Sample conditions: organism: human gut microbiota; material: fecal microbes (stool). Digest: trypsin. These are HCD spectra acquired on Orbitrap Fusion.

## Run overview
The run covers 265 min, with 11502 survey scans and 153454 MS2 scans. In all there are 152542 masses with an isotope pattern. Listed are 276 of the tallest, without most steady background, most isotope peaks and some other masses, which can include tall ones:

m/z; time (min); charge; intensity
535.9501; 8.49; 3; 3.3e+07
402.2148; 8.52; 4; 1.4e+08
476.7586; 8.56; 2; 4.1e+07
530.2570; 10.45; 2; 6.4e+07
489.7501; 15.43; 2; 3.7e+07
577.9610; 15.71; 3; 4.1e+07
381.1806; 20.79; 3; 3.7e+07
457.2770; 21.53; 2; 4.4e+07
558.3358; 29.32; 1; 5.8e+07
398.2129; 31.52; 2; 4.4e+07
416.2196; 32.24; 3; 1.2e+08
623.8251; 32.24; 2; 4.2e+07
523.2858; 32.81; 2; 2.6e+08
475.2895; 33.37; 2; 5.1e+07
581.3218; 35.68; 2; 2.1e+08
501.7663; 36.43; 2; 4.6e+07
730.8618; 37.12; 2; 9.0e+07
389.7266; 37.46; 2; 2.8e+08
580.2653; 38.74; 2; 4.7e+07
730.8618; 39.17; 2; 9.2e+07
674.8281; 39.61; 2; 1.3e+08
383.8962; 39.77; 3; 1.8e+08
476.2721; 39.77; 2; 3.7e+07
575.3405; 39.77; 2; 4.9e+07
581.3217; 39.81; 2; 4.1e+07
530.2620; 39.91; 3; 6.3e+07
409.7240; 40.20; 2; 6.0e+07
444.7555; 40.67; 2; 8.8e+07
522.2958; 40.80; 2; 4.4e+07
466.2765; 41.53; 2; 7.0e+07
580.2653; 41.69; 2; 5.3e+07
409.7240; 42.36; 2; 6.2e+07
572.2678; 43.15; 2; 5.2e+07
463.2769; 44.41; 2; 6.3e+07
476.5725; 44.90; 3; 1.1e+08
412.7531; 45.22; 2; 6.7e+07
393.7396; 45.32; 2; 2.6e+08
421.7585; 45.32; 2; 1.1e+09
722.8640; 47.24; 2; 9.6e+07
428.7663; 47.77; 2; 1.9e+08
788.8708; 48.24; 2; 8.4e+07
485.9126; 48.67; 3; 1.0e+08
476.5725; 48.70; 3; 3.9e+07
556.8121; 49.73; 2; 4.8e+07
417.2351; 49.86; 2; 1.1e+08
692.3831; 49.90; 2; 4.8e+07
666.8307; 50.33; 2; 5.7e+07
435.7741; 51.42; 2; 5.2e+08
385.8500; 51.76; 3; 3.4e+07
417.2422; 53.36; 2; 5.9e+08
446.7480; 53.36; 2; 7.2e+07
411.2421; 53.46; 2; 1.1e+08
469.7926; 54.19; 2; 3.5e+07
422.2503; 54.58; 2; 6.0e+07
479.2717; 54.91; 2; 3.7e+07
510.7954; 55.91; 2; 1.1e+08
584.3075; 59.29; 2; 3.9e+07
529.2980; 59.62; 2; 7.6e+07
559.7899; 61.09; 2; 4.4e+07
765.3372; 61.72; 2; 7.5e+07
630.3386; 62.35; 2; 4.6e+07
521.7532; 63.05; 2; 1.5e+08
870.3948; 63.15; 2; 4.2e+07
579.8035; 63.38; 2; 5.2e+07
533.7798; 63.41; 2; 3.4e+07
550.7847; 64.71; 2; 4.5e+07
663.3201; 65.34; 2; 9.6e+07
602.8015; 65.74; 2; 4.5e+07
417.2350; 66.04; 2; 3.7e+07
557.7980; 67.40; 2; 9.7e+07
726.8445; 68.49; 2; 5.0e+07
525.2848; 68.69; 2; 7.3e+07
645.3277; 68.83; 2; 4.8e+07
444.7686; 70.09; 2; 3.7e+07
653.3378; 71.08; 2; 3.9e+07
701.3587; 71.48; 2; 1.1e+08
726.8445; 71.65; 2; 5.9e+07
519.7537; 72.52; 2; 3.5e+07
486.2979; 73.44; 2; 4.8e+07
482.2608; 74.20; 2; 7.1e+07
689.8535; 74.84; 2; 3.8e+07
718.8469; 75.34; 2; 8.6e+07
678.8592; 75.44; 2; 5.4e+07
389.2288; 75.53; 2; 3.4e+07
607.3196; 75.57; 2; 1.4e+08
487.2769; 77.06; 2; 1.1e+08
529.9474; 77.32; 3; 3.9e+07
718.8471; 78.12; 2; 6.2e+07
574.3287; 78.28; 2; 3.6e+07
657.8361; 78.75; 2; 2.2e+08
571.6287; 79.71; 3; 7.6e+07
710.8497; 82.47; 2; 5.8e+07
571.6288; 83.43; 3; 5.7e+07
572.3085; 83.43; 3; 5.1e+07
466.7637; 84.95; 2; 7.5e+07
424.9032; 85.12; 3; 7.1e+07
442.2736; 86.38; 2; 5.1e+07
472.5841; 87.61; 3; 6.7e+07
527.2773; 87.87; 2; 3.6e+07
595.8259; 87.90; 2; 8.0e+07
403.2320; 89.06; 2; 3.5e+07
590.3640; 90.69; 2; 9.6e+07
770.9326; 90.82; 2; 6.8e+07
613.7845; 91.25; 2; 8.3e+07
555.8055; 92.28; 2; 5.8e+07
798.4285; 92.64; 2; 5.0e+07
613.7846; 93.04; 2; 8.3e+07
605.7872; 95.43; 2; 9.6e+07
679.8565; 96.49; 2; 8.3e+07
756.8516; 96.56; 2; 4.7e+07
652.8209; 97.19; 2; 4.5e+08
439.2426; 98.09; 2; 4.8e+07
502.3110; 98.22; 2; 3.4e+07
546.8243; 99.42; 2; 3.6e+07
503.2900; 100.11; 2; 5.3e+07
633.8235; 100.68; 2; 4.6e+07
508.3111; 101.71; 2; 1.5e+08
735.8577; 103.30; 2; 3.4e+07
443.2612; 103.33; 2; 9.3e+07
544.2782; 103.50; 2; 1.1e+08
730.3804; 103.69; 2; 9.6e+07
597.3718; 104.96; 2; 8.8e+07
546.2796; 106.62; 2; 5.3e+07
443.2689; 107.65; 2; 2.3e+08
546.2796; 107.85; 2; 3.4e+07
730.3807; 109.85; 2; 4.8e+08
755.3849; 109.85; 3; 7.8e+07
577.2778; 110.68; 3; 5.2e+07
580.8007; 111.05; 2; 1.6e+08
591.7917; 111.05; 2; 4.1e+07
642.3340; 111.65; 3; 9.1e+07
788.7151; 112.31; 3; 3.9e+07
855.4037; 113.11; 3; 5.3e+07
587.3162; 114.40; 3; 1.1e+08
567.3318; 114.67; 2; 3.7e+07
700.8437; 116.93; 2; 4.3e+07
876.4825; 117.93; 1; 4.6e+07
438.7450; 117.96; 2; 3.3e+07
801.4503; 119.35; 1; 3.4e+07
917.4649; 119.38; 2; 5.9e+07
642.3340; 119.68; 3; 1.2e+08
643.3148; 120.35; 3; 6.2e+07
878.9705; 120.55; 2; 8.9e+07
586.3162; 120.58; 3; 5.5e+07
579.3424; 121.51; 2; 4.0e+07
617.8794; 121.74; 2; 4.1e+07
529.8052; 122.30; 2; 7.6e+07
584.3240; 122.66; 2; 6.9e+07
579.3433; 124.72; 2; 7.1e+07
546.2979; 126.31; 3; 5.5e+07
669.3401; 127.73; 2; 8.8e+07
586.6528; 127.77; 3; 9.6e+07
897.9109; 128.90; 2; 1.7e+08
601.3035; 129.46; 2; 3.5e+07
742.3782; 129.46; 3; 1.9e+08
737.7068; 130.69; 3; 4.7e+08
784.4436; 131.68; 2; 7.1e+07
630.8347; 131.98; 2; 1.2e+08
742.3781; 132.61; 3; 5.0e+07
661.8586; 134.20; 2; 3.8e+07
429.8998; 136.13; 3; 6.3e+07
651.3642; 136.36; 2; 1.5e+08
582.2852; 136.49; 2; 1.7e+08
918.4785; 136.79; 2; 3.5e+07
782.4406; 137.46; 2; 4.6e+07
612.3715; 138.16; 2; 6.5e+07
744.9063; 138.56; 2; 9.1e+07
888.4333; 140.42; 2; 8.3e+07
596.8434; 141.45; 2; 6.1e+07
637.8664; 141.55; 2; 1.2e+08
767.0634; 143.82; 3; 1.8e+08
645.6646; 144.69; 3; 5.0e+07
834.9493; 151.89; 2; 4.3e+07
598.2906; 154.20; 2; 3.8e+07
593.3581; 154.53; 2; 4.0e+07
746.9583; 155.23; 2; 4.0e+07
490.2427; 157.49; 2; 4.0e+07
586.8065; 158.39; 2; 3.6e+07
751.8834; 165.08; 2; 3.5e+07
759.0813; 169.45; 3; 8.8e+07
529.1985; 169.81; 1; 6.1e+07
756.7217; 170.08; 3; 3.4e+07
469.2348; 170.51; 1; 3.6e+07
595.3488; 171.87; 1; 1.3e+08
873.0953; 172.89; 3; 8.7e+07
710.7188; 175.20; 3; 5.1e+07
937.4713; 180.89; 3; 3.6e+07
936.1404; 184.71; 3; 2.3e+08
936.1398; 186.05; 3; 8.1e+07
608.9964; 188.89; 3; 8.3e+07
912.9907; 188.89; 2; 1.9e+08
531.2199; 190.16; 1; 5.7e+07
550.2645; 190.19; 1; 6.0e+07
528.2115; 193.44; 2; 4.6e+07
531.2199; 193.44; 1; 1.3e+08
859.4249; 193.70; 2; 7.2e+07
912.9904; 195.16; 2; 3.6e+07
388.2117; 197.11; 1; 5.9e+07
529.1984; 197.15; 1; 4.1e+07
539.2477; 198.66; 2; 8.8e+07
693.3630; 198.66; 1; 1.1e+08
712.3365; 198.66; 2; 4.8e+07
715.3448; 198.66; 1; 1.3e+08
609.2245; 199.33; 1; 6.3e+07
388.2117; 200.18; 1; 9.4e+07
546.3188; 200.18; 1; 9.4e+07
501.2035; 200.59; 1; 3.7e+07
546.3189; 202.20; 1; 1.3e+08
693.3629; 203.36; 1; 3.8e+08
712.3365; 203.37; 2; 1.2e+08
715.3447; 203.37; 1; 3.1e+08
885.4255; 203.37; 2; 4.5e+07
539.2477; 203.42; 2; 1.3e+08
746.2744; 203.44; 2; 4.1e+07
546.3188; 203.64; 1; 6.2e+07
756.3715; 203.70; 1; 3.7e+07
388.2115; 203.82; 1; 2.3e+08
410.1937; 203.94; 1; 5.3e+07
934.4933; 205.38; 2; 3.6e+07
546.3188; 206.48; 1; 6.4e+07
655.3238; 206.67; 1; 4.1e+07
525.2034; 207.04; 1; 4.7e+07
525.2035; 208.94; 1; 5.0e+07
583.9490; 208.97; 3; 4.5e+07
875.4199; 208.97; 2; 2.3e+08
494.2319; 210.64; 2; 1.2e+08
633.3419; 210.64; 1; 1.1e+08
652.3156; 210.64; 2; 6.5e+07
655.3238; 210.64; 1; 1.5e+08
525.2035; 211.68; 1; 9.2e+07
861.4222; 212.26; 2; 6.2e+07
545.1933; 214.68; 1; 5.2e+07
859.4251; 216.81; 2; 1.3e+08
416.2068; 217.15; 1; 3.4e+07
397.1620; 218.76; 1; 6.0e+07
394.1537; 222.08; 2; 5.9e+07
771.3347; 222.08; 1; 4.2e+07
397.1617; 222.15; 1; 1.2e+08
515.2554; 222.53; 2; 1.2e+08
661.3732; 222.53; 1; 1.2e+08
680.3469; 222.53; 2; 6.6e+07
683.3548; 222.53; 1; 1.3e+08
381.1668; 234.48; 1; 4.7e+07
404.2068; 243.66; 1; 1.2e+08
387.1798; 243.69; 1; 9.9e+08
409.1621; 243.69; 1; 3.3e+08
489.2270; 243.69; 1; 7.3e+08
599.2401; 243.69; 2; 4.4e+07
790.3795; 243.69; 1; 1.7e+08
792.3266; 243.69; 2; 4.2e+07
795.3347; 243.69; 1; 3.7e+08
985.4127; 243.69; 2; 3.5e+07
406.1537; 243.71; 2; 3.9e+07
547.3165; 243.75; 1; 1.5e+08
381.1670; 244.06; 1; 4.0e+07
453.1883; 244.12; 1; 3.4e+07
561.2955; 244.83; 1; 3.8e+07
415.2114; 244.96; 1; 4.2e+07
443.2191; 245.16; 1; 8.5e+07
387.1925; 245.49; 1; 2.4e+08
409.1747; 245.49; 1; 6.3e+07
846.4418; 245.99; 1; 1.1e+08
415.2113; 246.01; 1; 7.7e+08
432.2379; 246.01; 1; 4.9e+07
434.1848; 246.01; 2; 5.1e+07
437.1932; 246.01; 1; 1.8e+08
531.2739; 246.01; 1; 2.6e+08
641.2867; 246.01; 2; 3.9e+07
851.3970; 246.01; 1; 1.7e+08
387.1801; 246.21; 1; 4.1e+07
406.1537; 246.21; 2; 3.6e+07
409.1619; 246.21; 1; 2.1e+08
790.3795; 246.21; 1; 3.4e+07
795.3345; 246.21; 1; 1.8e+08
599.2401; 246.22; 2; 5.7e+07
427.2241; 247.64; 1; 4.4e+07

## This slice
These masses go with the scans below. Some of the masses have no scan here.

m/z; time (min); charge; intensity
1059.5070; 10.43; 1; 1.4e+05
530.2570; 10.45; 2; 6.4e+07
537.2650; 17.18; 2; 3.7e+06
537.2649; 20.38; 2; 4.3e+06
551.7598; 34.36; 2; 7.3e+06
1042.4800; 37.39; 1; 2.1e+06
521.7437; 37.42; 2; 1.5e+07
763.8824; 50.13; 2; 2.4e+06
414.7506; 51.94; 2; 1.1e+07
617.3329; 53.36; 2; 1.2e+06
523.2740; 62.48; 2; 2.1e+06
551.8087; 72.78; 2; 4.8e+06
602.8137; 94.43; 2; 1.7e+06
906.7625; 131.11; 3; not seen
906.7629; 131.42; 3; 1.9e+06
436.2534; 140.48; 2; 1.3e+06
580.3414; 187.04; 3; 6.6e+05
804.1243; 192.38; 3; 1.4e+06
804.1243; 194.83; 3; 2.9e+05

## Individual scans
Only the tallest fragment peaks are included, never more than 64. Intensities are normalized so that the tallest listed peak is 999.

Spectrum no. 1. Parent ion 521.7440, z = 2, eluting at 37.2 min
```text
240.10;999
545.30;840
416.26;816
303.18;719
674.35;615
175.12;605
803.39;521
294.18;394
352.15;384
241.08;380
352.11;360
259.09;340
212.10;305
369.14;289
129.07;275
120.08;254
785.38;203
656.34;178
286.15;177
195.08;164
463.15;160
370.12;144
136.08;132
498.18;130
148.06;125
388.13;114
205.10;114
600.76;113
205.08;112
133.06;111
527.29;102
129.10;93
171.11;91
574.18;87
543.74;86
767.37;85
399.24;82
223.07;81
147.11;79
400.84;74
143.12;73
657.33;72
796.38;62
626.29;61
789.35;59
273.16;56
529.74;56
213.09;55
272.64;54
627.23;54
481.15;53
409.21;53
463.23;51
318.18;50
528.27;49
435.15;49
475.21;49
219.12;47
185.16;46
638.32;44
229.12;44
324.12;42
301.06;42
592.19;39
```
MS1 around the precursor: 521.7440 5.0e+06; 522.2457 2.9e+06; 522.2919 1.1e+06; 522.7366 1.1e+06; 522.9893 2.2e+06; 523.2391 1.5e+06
Call: [-17.0265]-QQEEELQR (0.99)
Explained peaks: [(175.12, "y(1)"), (303.18, "y(2)"), (416.26, "y(3)"), (545.30, "y(4)"), (674.35, "y(5)"), (803.39, "y(6)"), (240.10, "b(2)"), (369.14, "b(3)"), (498.18, "b(4)"), (627.23, "b(5)"), (286.15, "y(2)-NH3"), (399.24, "y(3)-NH3"), (527.29, "y(4)-H2O"), (528.27, "y(4)-NH3"), (656.34, "y(5)-H2O"), (785.38, "y(6)-H2O"), (223.07, "b(2)-NH3"), (352.11, "b(3)-NH3"), (481.15, "b(4)-NH3"), (212.10, "a(2)"), (241.08, "int(EE-H2O)"), (259.09, "int(EE)"), (370.12, "int(EEE-H2O)"), (388.13, "int(EEE)")]

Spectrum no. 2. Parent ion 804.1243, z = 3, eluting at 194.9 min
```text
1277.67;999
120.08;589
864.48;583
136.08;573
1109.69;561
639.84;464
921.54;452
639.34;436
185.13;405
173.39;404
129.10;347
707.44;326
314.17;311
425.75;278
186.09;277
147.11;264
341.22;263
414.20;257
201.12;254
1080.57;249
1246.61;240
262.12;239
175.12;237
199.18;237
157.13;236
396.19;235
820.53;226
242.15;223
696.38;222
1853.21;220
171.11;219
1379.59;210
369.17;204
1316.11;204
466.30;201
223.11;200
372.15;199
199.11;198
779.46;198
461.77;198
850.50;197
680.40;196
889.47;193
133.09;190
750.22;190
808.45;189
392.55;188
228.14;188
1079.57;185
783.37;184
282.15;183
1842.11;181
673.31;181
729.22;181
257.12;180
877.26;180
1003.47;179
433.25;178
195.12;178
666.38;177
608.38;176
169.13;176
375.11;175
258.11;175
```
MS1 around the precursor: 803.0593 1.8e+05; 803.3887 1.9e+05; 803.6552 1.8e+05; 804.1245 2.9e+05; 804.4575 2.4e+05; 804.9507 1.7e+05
Call: IAEPIGVVAAVIPTTNPTSTAIFK (0.90)
Explained peaks: [(147.11, "y(1)"), (666.38, "y(6)"), (864.48, "y(8)"), (1079.57, "y(10)"), (1277.67, "y(12)"), (639.34, "y(12)²⁺"), (185.13, "b(2)"), (314.17, "b(3)"), (680.40, "b(7)"), (779.46, "b(8)"), (850.50, "b(9)"), (921.54, "b(10)"), (129.10, "y(1)-H2O"), (157.13, "a(2)"), (242.15, "int(VAA)"), (341.22, "int(VVAA)"), (414.20, "int(PTTN)"), (433.25, "int(TAIF)"), (466.30, "int(PIGVV)"), (120.08, "F immonium"), (639.84, "y(12)²⁺ M+1"), (1080.57, "y(10) M+1")]

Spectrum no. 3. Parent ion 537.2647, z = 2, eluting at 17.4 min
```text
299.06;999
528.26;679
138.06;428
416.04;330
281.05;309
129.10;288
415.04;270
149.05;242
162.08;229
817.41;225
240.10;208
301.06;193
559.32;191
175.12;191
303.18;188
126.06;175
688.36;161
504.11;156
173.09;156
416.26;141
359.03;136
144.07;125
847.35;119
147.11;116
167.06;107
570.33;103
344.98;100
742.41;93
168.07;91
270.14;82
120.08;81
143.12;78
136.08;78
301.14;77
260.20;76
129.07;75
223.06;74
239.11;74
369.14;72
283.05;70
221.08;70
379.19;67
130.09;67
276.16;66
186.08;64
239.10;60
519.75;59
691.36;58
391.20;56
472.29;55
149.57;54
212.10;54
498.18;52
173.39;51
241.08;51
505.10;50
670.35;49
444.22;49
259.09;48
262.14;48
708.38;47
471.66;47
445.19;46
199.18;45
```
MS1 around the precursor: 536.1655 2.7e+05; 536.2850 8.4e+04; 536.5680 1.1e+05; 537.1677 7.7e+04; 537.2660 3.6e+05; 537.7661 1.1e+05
Against scan 1, this peptide measures about 31.04 Da heavier. Shared peaks include scan 1's y(1), y(2) and y(3).
Call: QQEEE[+14.0157]LQR (0.90)
Explained peaks: [(175.12, "y(1)"), (303.18, "y(2)"), (416.26, "y(3)"), (559.32, "y(4)"), (688.36, "y(5)"), (817.41, "y(6)"), (670.35, "y(5)-H2O"), (239.11, "b(2)-H2O"), (240.10, "b(2)-NH3"), (369.14, "b(3)-NH3"), (498.18, "b(4)-NH3"), (528.26, "p-H2O²⁺")]

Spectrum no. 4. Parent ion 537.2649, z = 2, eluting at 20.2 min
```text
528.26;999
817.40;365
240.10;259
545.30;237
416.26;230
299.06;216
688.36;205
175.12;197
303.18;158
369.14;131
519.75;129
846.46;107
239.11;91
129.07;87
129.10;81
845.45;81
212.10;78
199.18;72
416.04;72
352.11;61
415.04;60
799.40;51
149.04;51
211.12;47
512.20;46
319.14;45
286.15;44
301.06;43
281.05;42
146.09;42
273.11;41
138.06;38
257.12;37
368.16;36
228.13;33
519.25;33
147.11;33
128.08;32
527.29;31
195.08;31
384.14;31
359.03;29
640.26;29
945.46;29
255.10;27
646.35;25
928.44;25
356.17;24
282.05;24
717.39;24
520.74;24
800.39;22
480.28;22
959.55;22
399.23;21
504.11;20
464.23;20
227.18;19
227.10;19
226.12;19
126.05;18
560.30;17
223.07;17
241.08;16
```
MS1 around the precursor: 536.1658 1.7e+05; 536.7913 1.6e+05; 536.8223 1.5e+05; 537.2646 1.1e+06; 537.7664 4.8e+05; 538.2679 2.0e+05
Same precursor as scan 3, but 3 min later. A modification may sit on another residue here, which would move the fragments between the two sites. Shared peaks include that scan's y(1), y(2), y(3), y(5) and y(6).
Call: QQEE[+14.0157]ELQR (0.90)
Explained peaks: [(175.12, "y(1)"), (303.18, "y(2)"), (416.26, "y(3)"), (545.30, "y(4)"), (688.36, "y(5)"), (817.40, "y(6)"), (945.46, "y(7)"), (257.12, "b(2)"), (286.15, "y(2)-NH3"), (399.23, "y(3)-NH3"), (527.29, "y(4)-H2O"), (799.40, "y(6)-H2O"), (928.44, "y(7)-NH3"), (464.23, "y(7)-H2O²⁺"), (239.11, "b(2)-H2O"), (240.10, "b(2)-NH3"), (368.16, "b(3)-H2O"), (369.14, "b(3)-NH3"), (512.20, "b(4)-NH3"), (640.26, "b(5)-H2O"), (528.26, "p-H2O²⁺"), (255.10, "int(EE[+14.0157]-H2O)"), (273.11, "int(EE[+14.0157])")]

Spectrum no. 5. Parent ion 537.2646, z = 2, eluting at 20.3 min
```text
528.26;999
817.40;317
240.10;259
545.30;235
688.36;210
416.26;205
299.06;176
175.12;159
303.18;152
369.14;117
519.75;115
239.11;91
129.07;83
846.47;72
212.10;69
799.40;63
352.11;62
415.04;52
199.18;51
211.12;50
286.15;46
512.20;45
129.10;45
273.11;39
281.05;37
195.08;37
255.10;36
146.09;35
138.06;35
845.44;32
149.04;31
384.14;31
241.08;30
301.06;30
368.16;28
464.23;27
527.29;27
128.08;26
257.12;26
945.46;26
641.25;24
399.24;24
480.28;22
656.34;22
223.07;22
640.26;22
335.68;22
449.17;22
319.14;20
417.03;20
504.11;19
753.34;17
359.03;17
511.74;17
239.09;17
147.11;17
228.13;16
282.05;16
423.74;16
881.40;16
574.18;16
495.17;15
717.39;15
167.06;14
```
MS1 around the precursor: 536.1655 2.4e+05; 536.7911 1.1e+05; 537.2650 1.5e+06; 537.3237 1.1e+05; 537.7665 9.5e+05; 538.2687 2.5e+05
The same precursor as scan 3, but 3 min later. A modification may sit on another residue here, which would move the fragments between the two sites. The peaks in common include that scan's y(1), y(2), y(3), y(5) and y(6).
Call: QQEE[+14.0157]ELQR (0.90)
Explained peaks: [(175.12, "y(1)"), (303.18, "y(2)"), (416.26, "y(3)"), (545.30, "y(4)"), (688.36, "y(5)"), (817.40, "y(6)"), (945.46, "y(7)"), (257.12, "b(2)"), (286.15, "y(2)-NH3"), (399.24, "y(3)-NH3"), (527.29, "y(4)-H2O"), (335.68, "y(5)-H2O²⁺"), (799.40, "y(6)-H2O"), (464.23, "y(7)-H2O²⁺"), (239.11, "b(2)-H2O"), (240.10, "b(2)-NH3"), (368.16, "b(3)-H2O"), (369.14, "b(3)-NH3"), (512.20, "b(4)-NH3"), (640.26, "b(5)-H2O"), (641.25, "b(5)-NH3"), (753.34, "b(6)-H2O"), (881.40, "b(7)-H2O"), (528.26, "p-H2O²⁺"), (255.10, "int(EE[+14.0157]-H2O)"), (273.11, "int(EE[+14.0157])")]

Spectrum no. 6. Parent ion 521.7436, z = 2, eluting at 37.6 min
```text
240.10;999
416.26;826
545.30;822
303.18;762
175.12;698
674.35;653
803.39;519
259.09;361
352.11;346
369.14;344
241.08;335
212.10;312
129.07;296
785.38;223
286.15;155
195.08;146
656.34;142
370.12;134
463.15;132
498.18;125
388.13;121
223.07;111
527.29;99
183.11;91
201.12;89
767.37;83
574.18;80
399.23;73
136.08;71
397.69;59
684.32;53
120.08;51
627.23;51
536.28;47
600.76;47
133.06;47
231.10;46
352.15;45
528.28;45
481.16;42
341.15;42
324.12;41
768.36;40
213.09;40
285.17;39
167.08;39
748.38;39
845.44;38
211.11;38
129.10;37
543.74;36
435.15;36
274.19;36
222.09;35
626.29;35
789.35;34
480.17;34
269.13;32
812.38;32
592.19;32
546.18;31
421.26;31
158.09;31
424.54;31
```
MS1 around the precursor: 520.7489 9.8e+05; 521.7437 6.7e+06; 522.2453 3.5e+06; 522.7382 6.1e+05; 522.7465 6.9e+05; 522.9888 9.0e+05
Same precursor as scan 1 and at about the same time. Recurring here: that scan's b(4), b(5), y(1), y(2), y(3), y(4), y(5) and y(6).
Call: [-17.0265]-QQEEELQR (0.99)
Explained peaks: [(175.12, "y(1)"), (303.18, "y(2)"), (416.26, "y(3)"), (545.30, "y(4)"), (674.35, "y(5)"), (803.39, "y(6)"), (240.10, "b(2)"), (369.14, "b(3)"), (498.18, "b(4)"), (627.23, "b(5)"), (158.09, "y(1)-NH3"), (285.17, "y(2)-H2O"), (286.15, "y(2)-NH3"), (399.23, "y(3)-NH3"), (527.29, "y(4)-H2O"), (528.28, "y(4)-NH3"), (656.34, "y(5)-H2O"), (785.38, "y(6)-H2O"), (222.09, "b(2)-H2O"), (223.07, "b(2)-NH3"), (352.11, "b(3)-NH3"), (480.17, "b(4)-H2O"), (481.16, "b(4)-NH3"), (212.10, "a(2)"), (341.15, "a(3)"), (231.10, "int(EE-CO)"), (241.08, "int(EE-H2O)"), (259.09, "int(EE)"), (370.12, "int(EEE-H2O)"), (388.13, "int(EEE)")]

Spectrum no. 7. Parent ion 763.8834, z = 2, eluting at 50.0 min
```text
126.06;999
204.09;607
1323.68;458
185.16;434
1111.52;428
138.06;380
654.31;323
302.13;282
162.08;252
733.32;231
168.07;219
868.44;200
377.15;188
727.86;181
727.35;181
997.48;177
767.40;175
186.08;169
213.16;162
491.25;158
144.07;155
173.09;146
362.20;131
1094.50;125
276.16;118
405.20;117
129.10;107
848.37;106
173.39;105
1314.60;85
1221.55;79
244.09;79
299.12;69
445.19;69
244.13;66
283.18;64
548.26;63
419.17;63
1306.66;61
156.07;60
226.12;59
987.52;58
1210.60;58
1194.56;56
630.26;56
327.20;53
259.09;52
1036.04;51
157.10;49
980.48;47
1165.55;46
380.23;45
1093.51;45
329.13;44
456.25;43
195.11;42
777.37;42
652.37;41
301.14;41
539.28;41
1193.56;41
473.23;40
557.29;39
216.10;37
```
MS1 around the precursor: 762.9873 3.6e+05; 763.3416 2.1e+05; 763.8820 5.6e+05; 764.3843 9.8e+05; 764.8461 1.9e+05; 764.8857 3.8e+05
Call: not identified

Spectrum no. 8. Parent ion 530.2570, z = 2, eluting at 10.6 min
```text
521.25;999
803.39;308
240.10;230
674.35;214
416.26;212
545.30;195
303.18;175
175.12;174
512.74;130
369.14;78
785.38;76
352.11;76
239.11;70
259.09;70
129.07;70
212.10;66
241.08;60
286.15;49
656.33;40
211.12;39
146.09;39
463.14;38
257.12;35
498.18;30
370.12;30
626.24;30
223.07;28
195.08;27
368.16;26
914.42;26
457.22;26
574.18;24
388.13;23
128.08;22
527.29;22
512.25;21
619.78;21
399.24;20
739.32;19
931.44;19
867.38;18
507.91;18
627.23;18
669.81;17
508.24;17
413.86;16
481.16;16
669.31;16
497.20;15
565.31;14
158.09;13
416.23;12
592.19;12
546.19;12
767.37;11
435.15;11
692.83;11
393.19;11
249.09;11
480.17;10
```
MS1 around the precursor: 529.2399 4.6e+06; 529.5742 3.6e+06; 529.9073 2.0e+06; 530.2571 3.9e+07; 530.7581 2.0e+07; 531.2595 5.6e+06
Relative to scan 5, the neutral mass is about 14.02 Da lighter. Recurring here: scan 5's b(2), y(1), y(2), y(3) and y(4). Shifted by that mass: that scan's y(5) to 674.35, y(6) to 803.39, y(7) to 931.44.
Call: QQEEELQR (0.99)
Explained peaks: [(175.12, "y(1)"), (303.18, "y(2)"), (416.26, "y(3)"), (545.30, "y(4)"), (674.35, "y(5)"), (803.39, "y(6)"), (931.44, "y(7)"), (257.12, "b(2)"), (158.09, "y(1)-NH3"), (286.15, "y(2)-NH3"), (399.24, "y(3)-NH3"), (527.29, "y(4)-H2O"), (656.33, "y(5)-H2O"), (785.38, "y(6)-H2O"), (393.19, "y(6)-H2O²⁺"), (914.42, "y(7)-NH3"), (457.22, "y(7)-H2O²⁺"), (239.11, "b(2)-H2O"), (240.10, "b(2)-NH3"), (368.16, "b(3)-H2O"), (369.14, "b(3)-NH3"), (497.20, "b(4)-H2O"), (498.18, "b(4)-NH3"), (626.24, "b(5)-H2O"), (739.32, "b(6)-H2O"), (867.38, "b(7)-H2O"), (521.25, "p-H2O²⁺"), (241.08, "int(EE-H2O)"), (259.09, "int(EE)"), (388.13, "int(EEE)")]

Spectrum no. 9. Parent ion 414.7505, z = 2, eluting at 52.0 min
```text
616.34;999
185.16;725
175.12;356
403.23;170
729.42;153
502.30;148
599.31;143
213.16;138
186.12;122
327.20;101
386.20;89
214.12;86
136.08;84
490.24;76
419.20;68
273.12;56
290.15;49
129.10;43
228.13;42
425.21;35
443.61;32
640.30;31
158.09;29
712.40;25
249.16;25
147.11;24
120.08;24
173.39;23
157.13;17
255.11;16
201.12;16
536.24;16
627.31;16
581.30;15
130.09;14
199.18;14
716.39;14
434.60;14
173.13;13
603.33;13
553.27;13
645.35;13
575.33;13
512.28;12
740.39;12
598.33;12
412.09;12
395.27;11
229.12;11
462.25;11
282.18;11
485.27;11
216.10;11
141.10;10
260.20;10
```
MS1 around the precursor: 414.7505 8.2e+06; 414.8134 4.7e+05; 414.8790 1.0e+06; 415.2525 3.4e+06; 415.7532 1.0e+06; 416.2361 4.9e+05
Call: VINVLDR (0.99)
Explained peaks: [(175.12, "y(1)"), (290.15, "y(2)"), (403.23, "y(3)"), (502.30, "y(4)"), (616.34, "y(5)"), (729.42, "y(6)"), (213.16, "b(2)"), (327.20, "b(3)"), (158.09, "y(1)-NH3"), (273.12, "y(2)-NH3"), (386.20, "y(3)-NH3"), (485.27, "y(4)-NH3"), (598.33, "y(5)-H2O"), (599.31, "y(5)-NH3"), (712.40, "y(6)-NH3"), (185.16, "a(2)"), (186.12, "int(NV-CO)"), (201.12, "int(LD-CO)"), (214.12, "int(NV)"), (228.13, "int(IN)"), (229.12, "int(LD)")]

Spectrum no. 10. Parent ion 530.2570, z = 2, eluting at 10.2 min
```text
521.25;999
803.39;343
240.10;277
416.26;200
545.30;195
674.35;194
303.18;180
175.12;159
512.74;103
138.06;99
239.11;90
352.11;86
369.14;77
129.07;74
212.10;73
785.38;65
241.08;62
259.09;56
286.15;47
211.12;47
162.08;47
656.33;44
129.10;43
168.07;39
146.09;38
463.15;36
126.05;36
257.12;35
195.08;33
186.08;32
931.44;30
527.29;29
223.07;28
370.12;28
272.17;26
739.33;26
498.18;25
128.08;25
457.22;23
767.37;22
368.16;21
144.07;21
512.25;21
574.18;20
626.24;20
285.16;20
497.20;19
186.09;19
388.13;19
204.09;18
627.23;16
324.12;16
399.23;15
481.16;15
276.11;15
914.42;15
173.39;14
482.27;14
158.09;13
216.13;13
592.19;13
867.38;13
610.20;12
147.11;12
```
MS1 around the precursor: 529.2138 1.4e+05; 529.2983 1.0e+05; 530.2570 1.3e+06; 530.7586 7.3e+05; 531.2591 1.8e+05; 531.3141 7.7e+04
Same precursor as scan 8 and at about the same time. Shared peaks include that scan's b(2), y(1), y(2), y(3), y(4), y(5), y(6) and y(7).
Call: QQEEELQR (0.99)
Explained peaks: [(175.12, "y(1)"), (303.18, "y(2)"), (416.26, "y(3)"), (545.30, "y(4)"), (674.35, "y(5)"), (803.39, "y(6)"), (931.44, "y(7)"), (257.12, "b(2)"), (158.09, "y(1)-NH3"), (286.15, "y(2)-NH3"), (399.23, "y(3)-NH3"), (527.29, "y(4)-H2O"), (656.33, "y(5)-H2O"), (785.38, "y(6)-H2O"), (914.42, "y(7)-NH3"), (457.22, "y(7)-H2O²⁺"), (239.11, "b(2)-H2O"), (240.10, "b(2)-NH3"), (368.16, "b(3)-H2O"), (369.14, "b(3)-NH3"), (497.20, "b(4)-H2O"), (498.18, "b(4)-NH3"), (626.24, "b(5)-H2O"), (739.33, "b(6)-H2O"), (867.38, "b(7)-H2O"), (521.25, "p-H2O²⁺"), (241.08, "int(EE-H2O)"), (259.09, "int(EE)"), (370.12, "int(EEE-H2O)"), (388.13, "int(EEE)")]

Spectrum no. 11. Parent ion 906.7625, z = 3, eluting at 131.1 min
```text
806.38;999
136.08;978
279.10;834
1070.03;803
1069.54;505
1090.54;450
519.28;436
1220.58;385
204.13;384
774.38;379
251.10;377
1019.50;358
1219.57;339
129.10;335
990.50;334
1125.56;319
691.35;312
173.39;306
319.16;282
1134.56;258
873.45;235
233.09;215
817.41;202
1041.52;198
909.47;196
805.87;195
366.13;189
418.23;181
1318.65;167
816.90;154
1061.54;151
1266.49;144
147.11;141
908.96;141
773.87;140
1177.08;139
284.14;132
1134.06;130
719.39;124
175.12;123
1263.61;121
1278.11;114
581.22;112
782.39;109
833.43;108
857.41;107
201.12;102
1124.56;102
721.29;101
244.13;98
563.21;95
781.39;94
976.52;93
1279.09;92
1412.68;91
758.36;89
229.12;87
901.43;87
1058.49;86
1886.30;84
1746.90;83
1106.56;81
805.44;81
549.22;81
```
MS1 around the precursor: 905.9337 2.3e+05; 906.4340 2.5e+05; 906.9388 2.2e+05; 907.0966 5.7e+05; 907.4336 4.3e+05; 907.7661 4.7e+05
Call: YDSSQGTYALADKVEAGENSITVDGK (0.99)
Explained peaks: [(147.11, "y(1)"), (204.13, "y(2)"), (319.16, "y(3)"), (418.23, "y(4)"), (519.28, "y(5)"), (719.39, "y(7)"), (833.43, "y(8)"), (1019.50, "y(10)"), (1090.54, "y(11)"), (1219.57, "y(12)"), (1318.65, "y(13)"), (781.39, "y(15)²⁺"), (816.90, "y(16)²⁺"), (873.45, "y(17)²⁺"), (908.96, "y(18)²⁺"), (990.50, "y(19)²⁺"), (1069.54, "y(21)²⁺"), (1177.08, "y(23)²⁺"), (1220.58, "y(24)²⁺"), (1278.11, "y(25)²⁺"), (279.10, "b(2)"), (366.13, "b(3)"), (581.22, "b(5)"), (129.10, "y(1)-H2O"), (1124.56, "y(22)-H2O²⁺"), (563.21, "b(5)-H2O"), (721.29, "b(7)-H2O"), (805.87, "b(15)-H2O²⁺"), (251.10, "a(2)"), (201.12, "int(SI)"), (229.12, "int(VE)"), (244.13, "int(DK)"), (136.08, "Y immonium"), (817.41, "y(16)²⁺ M+1"), (909.47, "y(18)²⁺ M+1"), (1070.03, "y(21)²⁺ M+1")]

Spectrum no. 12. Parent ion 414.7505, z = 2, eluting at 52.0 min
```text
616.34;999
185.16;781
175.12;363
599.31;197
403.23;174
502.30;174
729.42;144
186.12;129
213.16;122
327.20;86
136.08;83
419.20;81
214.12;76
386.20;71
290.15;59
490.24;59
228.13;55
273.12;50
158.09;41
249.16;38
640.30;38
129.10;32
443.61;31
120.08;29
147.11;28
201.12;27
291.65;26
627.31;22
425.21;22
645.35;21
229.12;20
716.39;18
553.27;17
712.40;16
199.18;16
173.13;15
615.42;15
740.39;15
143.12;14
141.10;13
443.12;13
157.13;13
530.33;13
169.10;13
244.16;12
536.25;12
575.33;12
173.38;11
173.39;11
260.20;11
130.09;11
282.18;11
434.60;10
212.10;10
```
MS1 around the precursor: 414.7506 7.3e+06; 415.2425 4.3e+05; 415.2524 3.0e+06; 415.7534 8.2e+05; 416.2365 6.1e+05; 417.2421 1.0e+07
The same precursor as scan 9 and at about the same time. The peaks in common include scan 9's b(2), b(3), y(1), y(2), y(3), y(4), y(5) and y(6).
Call: VINVLDR (0.99)
Explained peaks: [(175.12, "y(1)"), (290.15, "y(2)"), (403.23, "y(3)"), (502.30, "y(4)"), (616.34, "y(5)"), (729.42, "y(6)"), (213.16, "b(2)"), (327.20, "b(3)"), (158.09, "y(1)-NH3"), (273.12, "y(2)-NH3"), (386.20, "y(3)-NH3"), (599.31, "y(5)-NH3"), (712.40, "y(6)-NH3"), (185.16, "a(2)"), (186.12, "int(NV-CO)"), (201.12, "int(LD-CO)"), (214.12, "int(NV)"), (228.13, "int(IN)"), (229.12, "int(LD)")]

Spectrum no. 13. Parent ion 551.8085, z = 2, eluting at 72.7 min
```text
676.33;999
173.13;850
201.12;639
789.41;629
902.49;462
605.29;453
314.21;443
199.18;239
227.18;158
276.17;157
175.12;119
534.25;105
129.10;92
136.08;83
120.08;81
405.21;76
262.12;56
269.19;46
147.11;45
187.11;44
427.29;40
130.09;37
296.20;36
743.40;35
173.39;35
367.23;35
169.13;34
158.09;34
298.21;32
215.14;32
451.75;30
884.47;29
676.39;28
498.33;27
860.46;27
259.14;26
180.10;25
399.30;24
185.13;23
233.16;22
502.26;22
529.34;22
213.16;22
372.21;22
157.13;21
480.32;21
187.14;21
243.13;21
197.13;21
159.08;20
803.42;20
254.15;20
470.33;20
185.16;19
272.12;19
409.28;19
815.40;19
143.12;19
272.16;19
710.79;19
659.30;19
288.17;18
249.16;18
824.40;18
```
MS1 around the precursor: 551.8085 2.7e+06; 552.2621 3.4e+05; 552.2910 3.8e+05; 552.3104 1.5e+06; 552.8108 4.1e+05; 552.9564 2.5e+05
Call: SILLAAEETR (0.99)
Explained peaks: [(175.12, "y(1)"), (276.17, "y(2)"), (405.21, "y(3)"), (534.25, "y(4)"), (605.29, "y(5)"), (676.33, "y(6)"), (789.41, "y(7)"), (902.49, "y(8)"), (451.75, "y(8)²⁺"), (201.12, "b(2)"), (314.21, "b(3)"), (427.29, "b(4)"), (498.33, "b(5)"), (158.09, "y(1)-NH3"), (259.14, "y(2)-NH3"), (659.30, "y(6)-NH3"), (296.20, "b(3)-H2O"), (409.28, "b(4)-H2O"), (480.32, "b(5)-H2O"), (173.13, "a(2)"), (399.30, "a(4)"), (470.33, "a(5)"), (157.13, "int(LA-CO)"), (185.13, "int(LA)"), (199.18, "int(IL-CO)"), (227.18, "int(IL)"), (272.12, "int(AAE)"), (298.21, "int(LLA)")]

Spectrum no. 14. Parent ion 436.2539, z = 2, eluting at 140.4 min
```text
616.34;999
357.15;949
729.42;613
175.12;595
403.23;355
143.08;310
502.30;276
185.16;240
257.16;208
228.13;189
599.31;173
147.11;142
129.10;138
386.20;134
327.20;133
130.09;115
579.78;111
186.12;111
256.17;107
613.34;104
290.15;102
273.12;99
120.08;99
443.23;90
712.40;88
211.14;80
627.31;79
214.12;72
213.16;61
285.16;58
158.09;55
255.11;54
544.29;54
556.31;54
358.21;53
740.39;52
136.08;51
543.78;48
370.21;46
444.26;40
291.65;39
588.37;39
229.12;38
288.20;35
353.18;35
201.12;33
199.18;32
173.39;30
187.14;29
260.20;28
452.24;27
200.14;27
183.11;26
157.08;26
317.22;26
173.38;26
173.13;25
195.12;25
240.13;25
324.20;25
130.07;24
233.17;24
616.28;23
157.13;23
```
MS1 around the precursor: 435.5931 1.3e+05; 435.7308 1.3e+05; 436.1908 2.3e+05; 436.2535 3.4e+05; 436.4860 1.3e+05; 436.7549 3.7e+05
Against scan 9, this peptide measures about 43.01 Da heavier. Recurring here: scan 9's y(1), y(2), y(3), y(4), y(5) and y(6). Moved by the same mass: that scan's b(2) to 256.17, b(3) to 370.21.
Call: [+43.0058]-VINVLDR (0.85); else something unlisted (0.15)
Explained peaks: [(175.12, "y(1)"), (290.15, "y(2)"), (403.23, "y(3)"), (502.30, "y(4)"), (616.34, "y(5)"), (729.42, "y(6)"), (143.08, "b(1)"), (256.17, "b(2)"), (370.21, "b(3)"), (158.09, "y(1)-NH3"), (273.12, "y(2)-NH3"), (386.20, "y(3)-NH3"), (599.31, "y(5)-NH3"), (712.40, "y(6)-NH3"), (353.18, "b(3)-NH3"), (185.16, "int(VL-CO)"), (186.12, "int(NV-CO)"), (200.14, "int(IN-CO)"), (201.12, "int(LD-CO)"), (213.16, "int(VL)"), (214.12, "int(NV)"), (228.13, "int(IN)"), (229.12, "int(LD)"), (327.20, "int(INV)")]

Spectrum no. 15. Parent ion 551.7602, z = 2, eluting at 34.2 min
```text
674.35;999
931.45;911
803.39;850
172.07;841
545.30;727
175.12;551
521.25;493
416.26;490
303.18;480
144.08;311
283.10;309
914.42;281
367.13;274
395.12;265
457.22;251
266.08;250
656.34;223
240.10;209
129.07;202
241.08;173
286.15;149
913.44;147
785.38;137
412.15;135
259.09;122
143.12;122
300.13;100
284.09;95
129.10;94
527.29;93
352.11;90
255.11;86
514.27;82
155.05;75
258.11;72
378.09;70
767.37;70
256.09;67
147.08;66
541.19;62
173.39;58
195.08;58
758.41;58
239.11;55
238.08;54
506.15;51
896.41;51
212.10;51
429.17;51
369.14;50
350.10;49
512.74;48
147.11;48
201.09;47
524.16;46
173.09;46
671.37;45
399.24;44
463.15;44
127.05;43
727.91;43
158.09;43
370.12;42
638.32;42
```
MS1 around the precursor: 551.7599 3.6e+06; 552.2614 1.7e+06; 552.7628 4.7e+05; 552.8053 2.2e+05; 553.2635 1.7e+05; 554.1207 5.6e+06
Compared with scan 8, this peptide measures about 43.01 Da heavier. The peaks in common include that scan's y(1), y(2), y(3), y(4), y(5), y(6) and y(7). Moved by the same mass: scan 8's b(2) to 300.13.
Call: [+43.0058]-QQEEELQR (0.85); else something unlisted (0.15)
Explained peaks: [(175.12, "y(1)"), (303.18, "y(2)"), (416.26, "y(3)"), (545.30, "y(4)"), (674.35, "y(5)"), (803.39, "y(6)"), (931.45, "y(7)"), (172.07, "b(1)"), (300.13, "b(2)"), (429.17, "b(3)"), (158.09, "y(1)-NH3"), (286.15, "y(2)-NH3"), (399.24, "y(3)-NH3"), (527.29, "y(4)-H2O"), (656.34, "y(5)-H2O"), (785.38, "y(6)-H2O"), (913.44, "y(7)-H2O"), (914.42, "y(7)-NH3"), (457.22, "y(7)-H2O²⁺"), (283.10, "b(2)-NH3"), (412.15, "b(3)-NH3"), (541.19, "b(4)-NH3"), (144.08, "a(1)"), (240.10, "int(QE-H2O)"), (241.08, "int(EE-H2O)"), (258.11, "int(QE)"), (259.09, "int(EE)")]

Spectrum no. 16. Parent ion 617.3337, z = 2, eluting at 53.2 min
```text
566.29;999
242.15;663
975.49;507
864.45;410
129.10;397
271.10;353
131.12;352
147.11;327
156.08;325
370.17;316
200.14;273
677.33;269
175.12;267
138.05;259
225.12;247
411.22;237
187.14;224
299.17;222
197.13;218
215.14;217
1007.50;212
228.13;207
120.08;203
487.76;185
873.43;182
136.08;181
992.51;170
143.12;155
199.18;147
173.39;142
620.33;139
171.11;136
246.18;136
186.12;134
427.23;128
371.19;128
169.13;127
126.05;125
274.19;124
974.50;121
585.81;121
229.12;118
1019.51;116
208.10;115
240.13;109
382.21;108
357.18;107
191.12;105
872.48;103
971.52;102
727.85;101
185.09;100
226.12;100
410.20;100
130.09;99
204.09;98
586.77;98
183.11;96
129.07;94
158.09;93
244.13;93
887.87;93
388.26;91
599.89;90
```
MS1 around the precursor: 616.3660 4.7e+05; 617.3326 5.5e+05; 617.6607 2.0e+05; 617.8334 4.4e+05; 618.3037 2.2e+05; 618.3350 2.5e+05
Call: LQQGLQPVVDH (0.99)
Explained peaks: [(156.08, "y(1)"), (271.10, "y(2)"), (370.17, "y(3)"), (566.29, "y(5)"), (864.45, "y(8)"), (992.51, "y(9)"), (242.15, "b(2)"), (427.23, "b(4)"), (677.33, "y(6)-NH3"), (974.50, "y(9)-H2O"), (975.49, "y(9)-NH3"), (487.76, "y(9)-H2O²⁺"), (225.12, "b(2)-NH3"), (410.20, "b(4)-NH3"), (299.17, "int(QGL)"), (411.22, "int(PVVD)")]

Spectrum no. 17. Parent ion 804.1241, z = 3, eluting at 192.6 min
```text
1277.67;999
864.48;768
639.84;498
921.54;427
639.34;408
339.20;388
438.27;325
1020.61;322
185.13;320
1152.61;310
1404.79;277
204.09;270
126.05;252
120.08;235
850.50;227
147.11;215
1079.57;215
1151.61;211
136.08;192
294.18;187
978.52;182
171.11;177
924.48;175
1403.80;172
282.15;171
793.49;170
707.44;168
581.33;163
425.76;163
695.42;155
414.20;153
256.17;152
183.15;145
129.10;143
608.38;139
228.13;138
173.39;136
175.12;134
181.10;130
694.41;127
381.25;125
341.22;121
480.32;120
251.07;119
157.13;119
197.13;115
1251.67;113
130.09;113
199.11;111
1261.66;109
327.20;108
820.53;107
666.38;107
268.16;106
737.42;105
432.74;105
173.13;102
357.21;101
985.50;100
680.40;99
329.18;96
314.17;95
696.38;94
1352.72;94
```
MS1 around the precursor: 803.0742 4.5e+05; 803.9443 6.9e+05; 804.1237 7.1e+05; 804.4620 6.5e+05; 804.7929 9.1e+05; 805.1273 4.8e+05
The same precursor as scan 2, but 2 min earlier. Shared peaks include that scan's b(9), b(10), y(1), y(6), y(8), y(10), y(12) and y(12)²⁺.
Call: IAEPIGVVAAVIPTTNPTSTAIFK (0.90)
Explained peaks: [(147.11, "y(1)"), (294.18, "y(2)"), (666.38, "y(6)"), (864.48, "y(8)"), (432.74, "y(8)²⁺"), (978.52, "y(9)"), (1079.57, "y(10)"), (1277.67, "y(12)"), (639.34, "y(12)²⁺"), (185.13, "b(2)"), (314.17, "b(3)"), (581.33, "b(6)"), (680.40, "b(7)"), (850.50, "b(9)"), (921.54, "b(10)"), (1020.61, "b(11)"), (129.10, "y(1)-H2O"), (130.09, "y(1)-NH3"), (157.13, "a(2)"), (171.11, "int(IG)"), (181.10, "int(PT-H2O)"), (199.11, "int(PT)"), (256.17, "int(GVV)"), (268.16, "int(PIG)"), (327.20, "int(GVVA)"), (341.22, "int(VVAA)"), (381.25, "int(AVIP)"), (414.20, "int(PTTN)"), (120.08, "F immonium"), (639.84, "y(12)²⁺ M+1")]

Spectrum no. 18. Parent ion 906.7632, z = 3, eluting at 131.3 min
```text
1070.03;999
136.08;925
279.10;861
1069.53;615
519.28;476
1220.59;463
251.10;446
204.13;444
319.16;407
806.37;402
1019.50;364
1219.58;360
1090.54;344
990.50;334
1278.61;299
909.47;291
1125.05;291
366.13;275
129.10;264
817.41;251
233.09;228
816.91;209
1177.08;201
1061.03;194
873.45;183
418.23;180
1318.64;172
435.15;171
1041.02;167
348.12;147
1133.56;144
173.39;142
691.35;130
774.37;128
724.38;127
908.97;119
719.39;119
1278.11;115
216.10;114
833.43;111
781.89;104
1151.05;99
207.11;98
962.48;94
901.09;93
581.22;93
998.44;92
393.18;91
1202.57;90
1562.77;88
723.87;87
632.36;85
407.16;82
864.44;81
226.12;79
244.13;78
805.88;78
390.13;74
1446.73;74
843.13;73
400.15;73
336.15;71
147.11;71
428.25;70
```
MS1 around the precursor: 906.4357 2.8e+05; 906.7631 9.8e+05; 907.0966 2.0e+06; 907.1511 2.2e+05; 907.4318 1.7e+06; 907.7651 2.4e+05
Same precursor as scan 11 and at about the same time. The peaks in common include that scan's y(16)²⁺, y(17)²⁺, y(18)²⁺, y(19)²⁺, y(21)²⁺, y(23)²⁺, y(24)²⁺ and y(25)²⁺.
Call: YDSSQGTYALADKVEAGENSITVDGK (0.99)
Explained peaks: [(147.11, "y(1)"), (204.13, "y(2)"), (319.16, "y(3)"), (418.23, "y(4)"), (519.28, "y(5)"), (632.36, "y(6)"), (719.39, "y(7)"), (833.43, "y(8)"), (962.48, "y(9)"), (1019.50, "y(10)"), (1090.54, "y(11)"), (1219.58, "y(12)"), (1318.64, "y(13)"), (1446.73, "y(14)"), (723.87, "y(14)²⁺"), (816.91, "y(16)²⁺"), (873.45, "y(17)²⁺"), (908.97, "y(18)²⁺"), (990.50, "y(19)²⁺"), (1041.02, "y(20)²⁺"), (1069.53, "y(21)²⁺"), (1133.56, "y(22)²⁺"), (1177.08, "y(23)²⁺"), (1220.59, "y(24)²⁺"), (1278.11, "y(25)²⁺"), (279.10, "b(2)"), (366.13, "b(3)"), (581.22, "b(5)"), (129.10, "y(1)-H2O"), (864.44, "y(17)-H2O²⁺"), (1125.05, "y(22)-NH3²⁺"), (348.12, "b(3)-H2O"), (435.15, "b(4)-H2O"), (251.10, "a(2)"), (901.09, "p-NH3³⁺"), (216.10, "int(SQ)"), (244.13, "int(DK)"), (336.15, "int(TYA)"), (393.18, "int(GTYA)"), (428.25, "int(LADK)"), (136.08, "Y immonium"), (724.38, "y(14)²⁺ M+1"), (817.41, "y(16)²⁺ M+1"), (1070.03, "y(21)²⁺ M+1"), (1278.61, "y(25)²⁺ M+1")]

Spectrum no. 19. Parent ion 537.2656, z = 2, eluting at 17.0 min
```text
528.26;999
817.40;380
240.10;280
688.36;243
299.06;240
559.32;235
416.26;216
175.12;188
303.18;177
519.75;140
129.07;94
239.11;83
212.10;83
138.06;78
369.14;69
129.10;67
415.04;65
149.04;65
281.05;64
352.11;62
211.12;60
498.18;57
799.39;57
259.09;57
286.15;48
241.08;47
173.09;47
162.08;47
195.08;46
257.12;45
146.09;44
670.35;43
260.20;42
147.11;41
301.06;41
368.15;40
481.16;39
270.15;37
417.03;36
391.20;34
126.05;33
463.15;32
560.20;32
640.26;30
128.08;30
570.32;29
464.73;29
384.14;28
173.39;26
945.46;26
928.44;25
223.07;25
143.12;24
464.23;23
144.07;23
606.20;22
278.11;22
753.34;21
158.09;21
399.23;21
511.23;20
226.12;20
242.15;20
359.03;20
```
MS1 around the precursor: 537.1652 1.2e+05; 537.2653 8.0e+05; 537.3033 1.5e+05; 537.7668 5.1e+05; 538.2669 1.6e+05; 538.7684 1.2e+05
Same precursor as scan 4, but 3 min earlier. A modification may sit on another residue here, which would move the fragments between the two sites. Recurring here: that scan's b(2), y(1), y(2), y(3), y(5), y(6) and y(7).
Call: QQEEE[+14.0157]LQR (0.90)
Explained peaks: [(175.12, "y(1)"), (303.18, "y(2)"), (416.26, "y(3)"), (559.32, "y(4)"), (688.36, "y(5)"), (817.40, "y(6)"), (945.46, "y(7)"), (257.12, "b(2)"), (158.09, "y(1)-NH3"), (286.15, "y(2)-NH3"), (399.23, "y(3)-NH3"), (670.35, "y(5)-H2O"), (799.39, "y(6)-H2O"), (928.44, "y(7)-NH3"), (464.23, "y(7)-H2O²⁺"), (239.11, "b(2)-H2O"), (240.10, "b(2)-NH3"), (368.15, "b(3)-H2O"), (369.14, "b(3)-NH3"), (498.18, "b(4)-NH3"), (640.26, "b(5)-H2O"), (753.34, "b(6)-H2O"), (528.26, "p-H2O²⁺"), (241.08, "int(EE-H2O)"), (242.15, "int(LQ)"), (259.09, "int(EE)")]

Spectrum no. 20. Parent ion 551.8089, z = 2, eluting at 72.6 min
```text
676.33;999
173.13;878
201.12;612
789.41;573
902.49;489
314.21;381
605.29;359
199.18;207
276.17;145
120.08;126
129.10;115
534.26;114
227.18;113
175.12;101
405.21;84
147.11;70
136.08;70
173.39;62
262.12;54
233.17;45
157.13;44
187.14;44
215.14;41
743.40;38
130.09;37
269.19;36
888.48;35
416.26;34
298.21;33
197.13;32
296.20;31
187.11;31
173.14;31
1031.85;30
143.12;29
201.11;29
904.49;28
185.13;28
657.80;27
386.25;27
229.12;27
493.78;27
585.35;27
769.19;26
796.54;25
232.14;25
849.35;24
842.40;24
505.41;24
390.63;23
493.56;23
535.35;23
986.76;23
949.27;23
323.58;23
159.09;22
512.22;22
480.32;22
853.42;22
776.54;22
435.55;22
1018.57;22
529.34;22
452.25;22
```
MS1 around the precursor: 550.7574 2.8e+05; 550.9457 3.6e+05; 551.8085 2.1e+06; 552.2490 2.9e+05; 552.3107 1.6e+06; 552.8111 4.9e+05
Same precursor as scan 13 and at about the same time. The peaks in common include that scan's y(1), y(2), y(3), y(4), y(5), y(6), y(7) and y(8).
Call: SILLAAEETR (0.99)
Explained peaks: [(175.12, "y(1)"), (276.17, "y(2)"), (405.21, "y(3)"), (534.26, "y(4)"), (605.29, "y(5)"), (676.33, "y(6)"), (789.41, "y(7)"), (902.49, "y(8)"), (201.12, "b(2)"), (314.21, "b(3)"), (296.20, "b(3)-H2O"), (480.32, "b(5)-H2O"), (173.13, "a(2)"), (157.13, "int(LA-CO)"), (185.13, "int(LA)"), (199.18, "int(IL-CO)"), (227.18, "int(IL)"), (298.21, "int(LLA)")]

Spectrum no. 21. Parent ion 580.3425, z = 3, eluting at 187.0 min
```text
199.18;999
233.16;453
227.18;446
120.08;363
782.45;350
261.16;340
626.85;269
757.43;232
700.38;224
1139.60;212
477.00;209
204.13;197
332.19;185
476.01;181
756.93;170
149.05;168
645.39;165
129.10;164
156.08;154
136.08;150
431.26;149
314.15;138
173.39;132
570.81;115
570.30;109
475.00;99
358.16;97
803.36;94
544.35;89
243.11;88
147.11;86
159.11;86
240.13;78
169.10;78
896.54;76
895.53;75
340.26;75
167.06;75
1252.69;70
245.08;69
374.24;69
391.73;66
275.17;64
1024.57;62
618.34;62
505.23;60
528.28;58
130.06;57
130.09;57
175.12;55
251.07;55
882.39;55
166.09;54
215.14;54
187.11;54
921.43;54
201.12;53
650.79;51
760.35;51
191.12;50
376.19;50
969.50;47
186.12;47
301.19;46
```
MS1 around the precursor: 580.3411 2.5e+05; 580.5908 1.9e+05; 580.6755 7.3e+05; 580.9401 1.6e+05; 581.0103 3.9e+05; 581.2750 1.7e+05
Call: IILFIDEIHTIVGAGK (0.35); else IILFIDELHTIVGAGK (0.30); else ILLFIDEIHTIVGAGK (0.30)
Explained peaks (best match): [(147.11, "y(1)"), (204.13, "y(2)"), (275.17, "y(3)"), (332.19, "y(4)"), (431.26, "y(5)"), (544.35, "y(6)"), (645.39, "y(7)"), (782.45, "y(8)"), (391.73, "y(8)²⁺"), (895.53, "y(9)"), (1024.57, "y(10)"), (1139.60, "y(11)"), (570.30, "y(11)²⁺"), (1252.69, "y(12)"), (626.85, "y(12)²⁺"), (700.38, "y(13)²⁺"), (756.93, "y(14)²⁺"), (227.18, "b(2)"), (340.26, "b(3)"), (129.10, "y(1)-H2O"), (130.09, "y(1)-NH3"), (186.12, "y(2)-H2O"), (187.11, "y(2)-NH3"), (199.18, "a(2)"), (215.14, "int(TI)"), (233.16, "int(LF-CO)"), (245.08, "int(DE)"), (261.16, "int(LF)"), (358.16, "int(IDE)"), (374.24, "int(ILF)"), (376.19, "int(FID)"), (505.23, "int(FIDE)"), (120.08, "F immonium"), (570.81, "y(11)²⁺ M+1"), (757.43, "y(14)²⁺ M+1"), (896.54, "y(9) M+1")]

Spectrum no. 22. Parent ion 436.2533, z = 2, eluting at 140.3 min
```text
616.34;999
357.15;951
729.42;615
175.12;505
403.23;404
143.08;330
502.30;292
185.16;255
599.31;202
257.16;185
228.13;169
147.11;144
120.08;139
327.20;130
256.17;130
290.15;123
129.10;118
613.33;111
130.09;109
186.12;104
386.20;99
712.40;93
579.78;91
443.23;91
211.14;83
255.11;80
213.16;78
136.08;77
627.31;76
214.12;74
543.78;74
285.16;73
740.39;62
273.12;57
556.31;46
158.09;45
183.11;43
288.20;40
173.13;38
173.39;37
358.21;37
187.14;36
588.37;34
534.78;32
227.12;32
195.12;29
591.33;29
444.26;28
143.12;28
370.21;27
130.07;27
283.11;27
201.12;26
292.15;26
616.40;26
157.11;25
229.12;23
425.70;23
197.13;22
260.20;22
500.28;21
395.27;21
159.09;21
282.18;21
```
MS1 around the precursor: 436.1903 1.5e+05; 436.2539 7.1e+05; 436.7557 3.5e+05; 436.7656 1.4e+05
The same precursor as scan 14 and at about the same time. The peaks in common include scan 14's b(2), b(3), y(1), y(2), y(3), y(4), y(5) and y(6).
Call: [+43.0058]-VINVLDR (0.85); else something unlisted (0.15)
Explained peaks: [(175.12, "y(1)"), (290.15, "y(2)"), (403.23, "y(3)"), (502.30, "y(4)"), (616.34, "y(5)"), (729.42, "y(6)"), (143.08, "b(1)"), (256.17, "b(2)"), (370.21, "b(3)"), (157.11, "y(1)-H2O"), (158.09, "y(1)-NH3"), (273.12, "y(2)-NH3"), (386.20, "y(3)-NH3"), (599.31, "y(5)-NH3"), (712.40, "y(6)-NH3"), (185.16, "int(VL-CO)"), (186.12, "int(NV-CO)"), (201.12, "int(LD-CO)"), (213.16, "int(VL)"), (214.12, "int(NV)"), (228.13, "int(IN)"), (229.12, "int(LD)"), (327.20, "int(INV)")]

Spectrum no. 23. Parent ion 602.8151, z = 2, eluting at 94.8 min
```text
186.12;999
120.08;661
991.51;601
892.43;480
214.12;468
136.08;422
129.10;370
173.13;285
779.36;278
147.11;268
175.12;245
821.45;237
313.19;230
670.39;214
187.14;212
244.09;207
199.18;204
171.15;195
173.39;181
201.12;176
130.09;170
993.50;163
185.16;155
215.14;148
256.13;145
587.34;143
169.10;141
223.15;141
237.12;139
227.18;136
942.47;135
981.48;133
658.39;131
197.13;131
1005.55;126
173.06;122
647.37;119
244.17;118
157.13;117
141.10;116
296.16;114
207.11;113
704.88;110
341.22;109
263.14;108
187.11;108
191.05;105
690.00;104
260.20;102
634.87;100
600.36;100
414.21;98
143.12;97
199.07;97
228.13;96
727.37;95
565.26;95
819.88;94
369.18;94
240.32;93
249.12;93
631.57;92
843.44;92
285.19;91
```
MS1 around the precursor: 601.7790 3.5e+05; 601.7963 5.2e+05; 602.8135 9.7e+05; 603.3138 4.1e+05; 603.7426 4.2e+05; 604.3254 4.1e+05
Call: NVVLDEFGSPK (0.75); else something unlisted (0.25)
Explained peaks: [(147.11, "y(1)"), (244.17, "y(2)"), (779.36, "y(7)"), (892.43, "y(8)"), (991.51, "y(9)"), (214.12, "b(2)"), (313.19, "b(3)"), (129.10, "y(1)-H2O"), (130.09, "y(1)-NH3"), (296.16, "b(3)-NH3"), (186.12, "a(2)"), (285.19, "a(3)"), (120.08, "F immonium")]

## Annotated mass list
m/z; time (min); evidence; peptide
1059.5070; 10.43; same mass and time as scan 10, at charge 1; QQEEELQR
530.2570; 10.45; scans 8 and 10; QQEEELQR
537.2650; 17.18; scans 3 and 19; QQEEE[+14.0157]LQR
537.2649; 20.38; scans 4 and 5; QQEE[+14.0157]ELQR
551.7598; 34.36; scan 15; [+43.0058]-QQEEELQR
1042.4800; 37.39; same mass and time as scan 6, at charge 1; [-17.0265]-QQEEELQR
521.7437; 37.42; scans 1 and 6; [-17.0265]-QQEEELQR
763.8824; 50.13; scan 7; unassigned
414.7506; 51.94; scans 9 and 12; VINVLDR
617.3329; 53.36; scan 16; LQQGLQPVVDH
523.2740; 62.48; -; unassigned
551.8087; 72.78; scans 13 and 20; SILLAAEETR
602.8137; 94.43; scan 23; NVVLDEFGSPK (uncertain)
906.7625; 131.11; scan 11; YDSSQGTYALADKVEAGENSITVDGK
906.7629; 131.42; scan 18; YDSSQGTYALADKVEAGENSITVDGK
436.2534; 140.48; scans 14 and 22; [+43.0058]-VINVLDR
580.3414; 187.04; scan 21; IILFIDEIHTIVGAGK (I or L uncertain)
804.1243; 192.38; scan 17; IAEPIGVVAAVIPTTNPTSTAIFK
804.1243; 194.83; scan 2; IAEPIGVVAAVIPTTNPTSTAIFK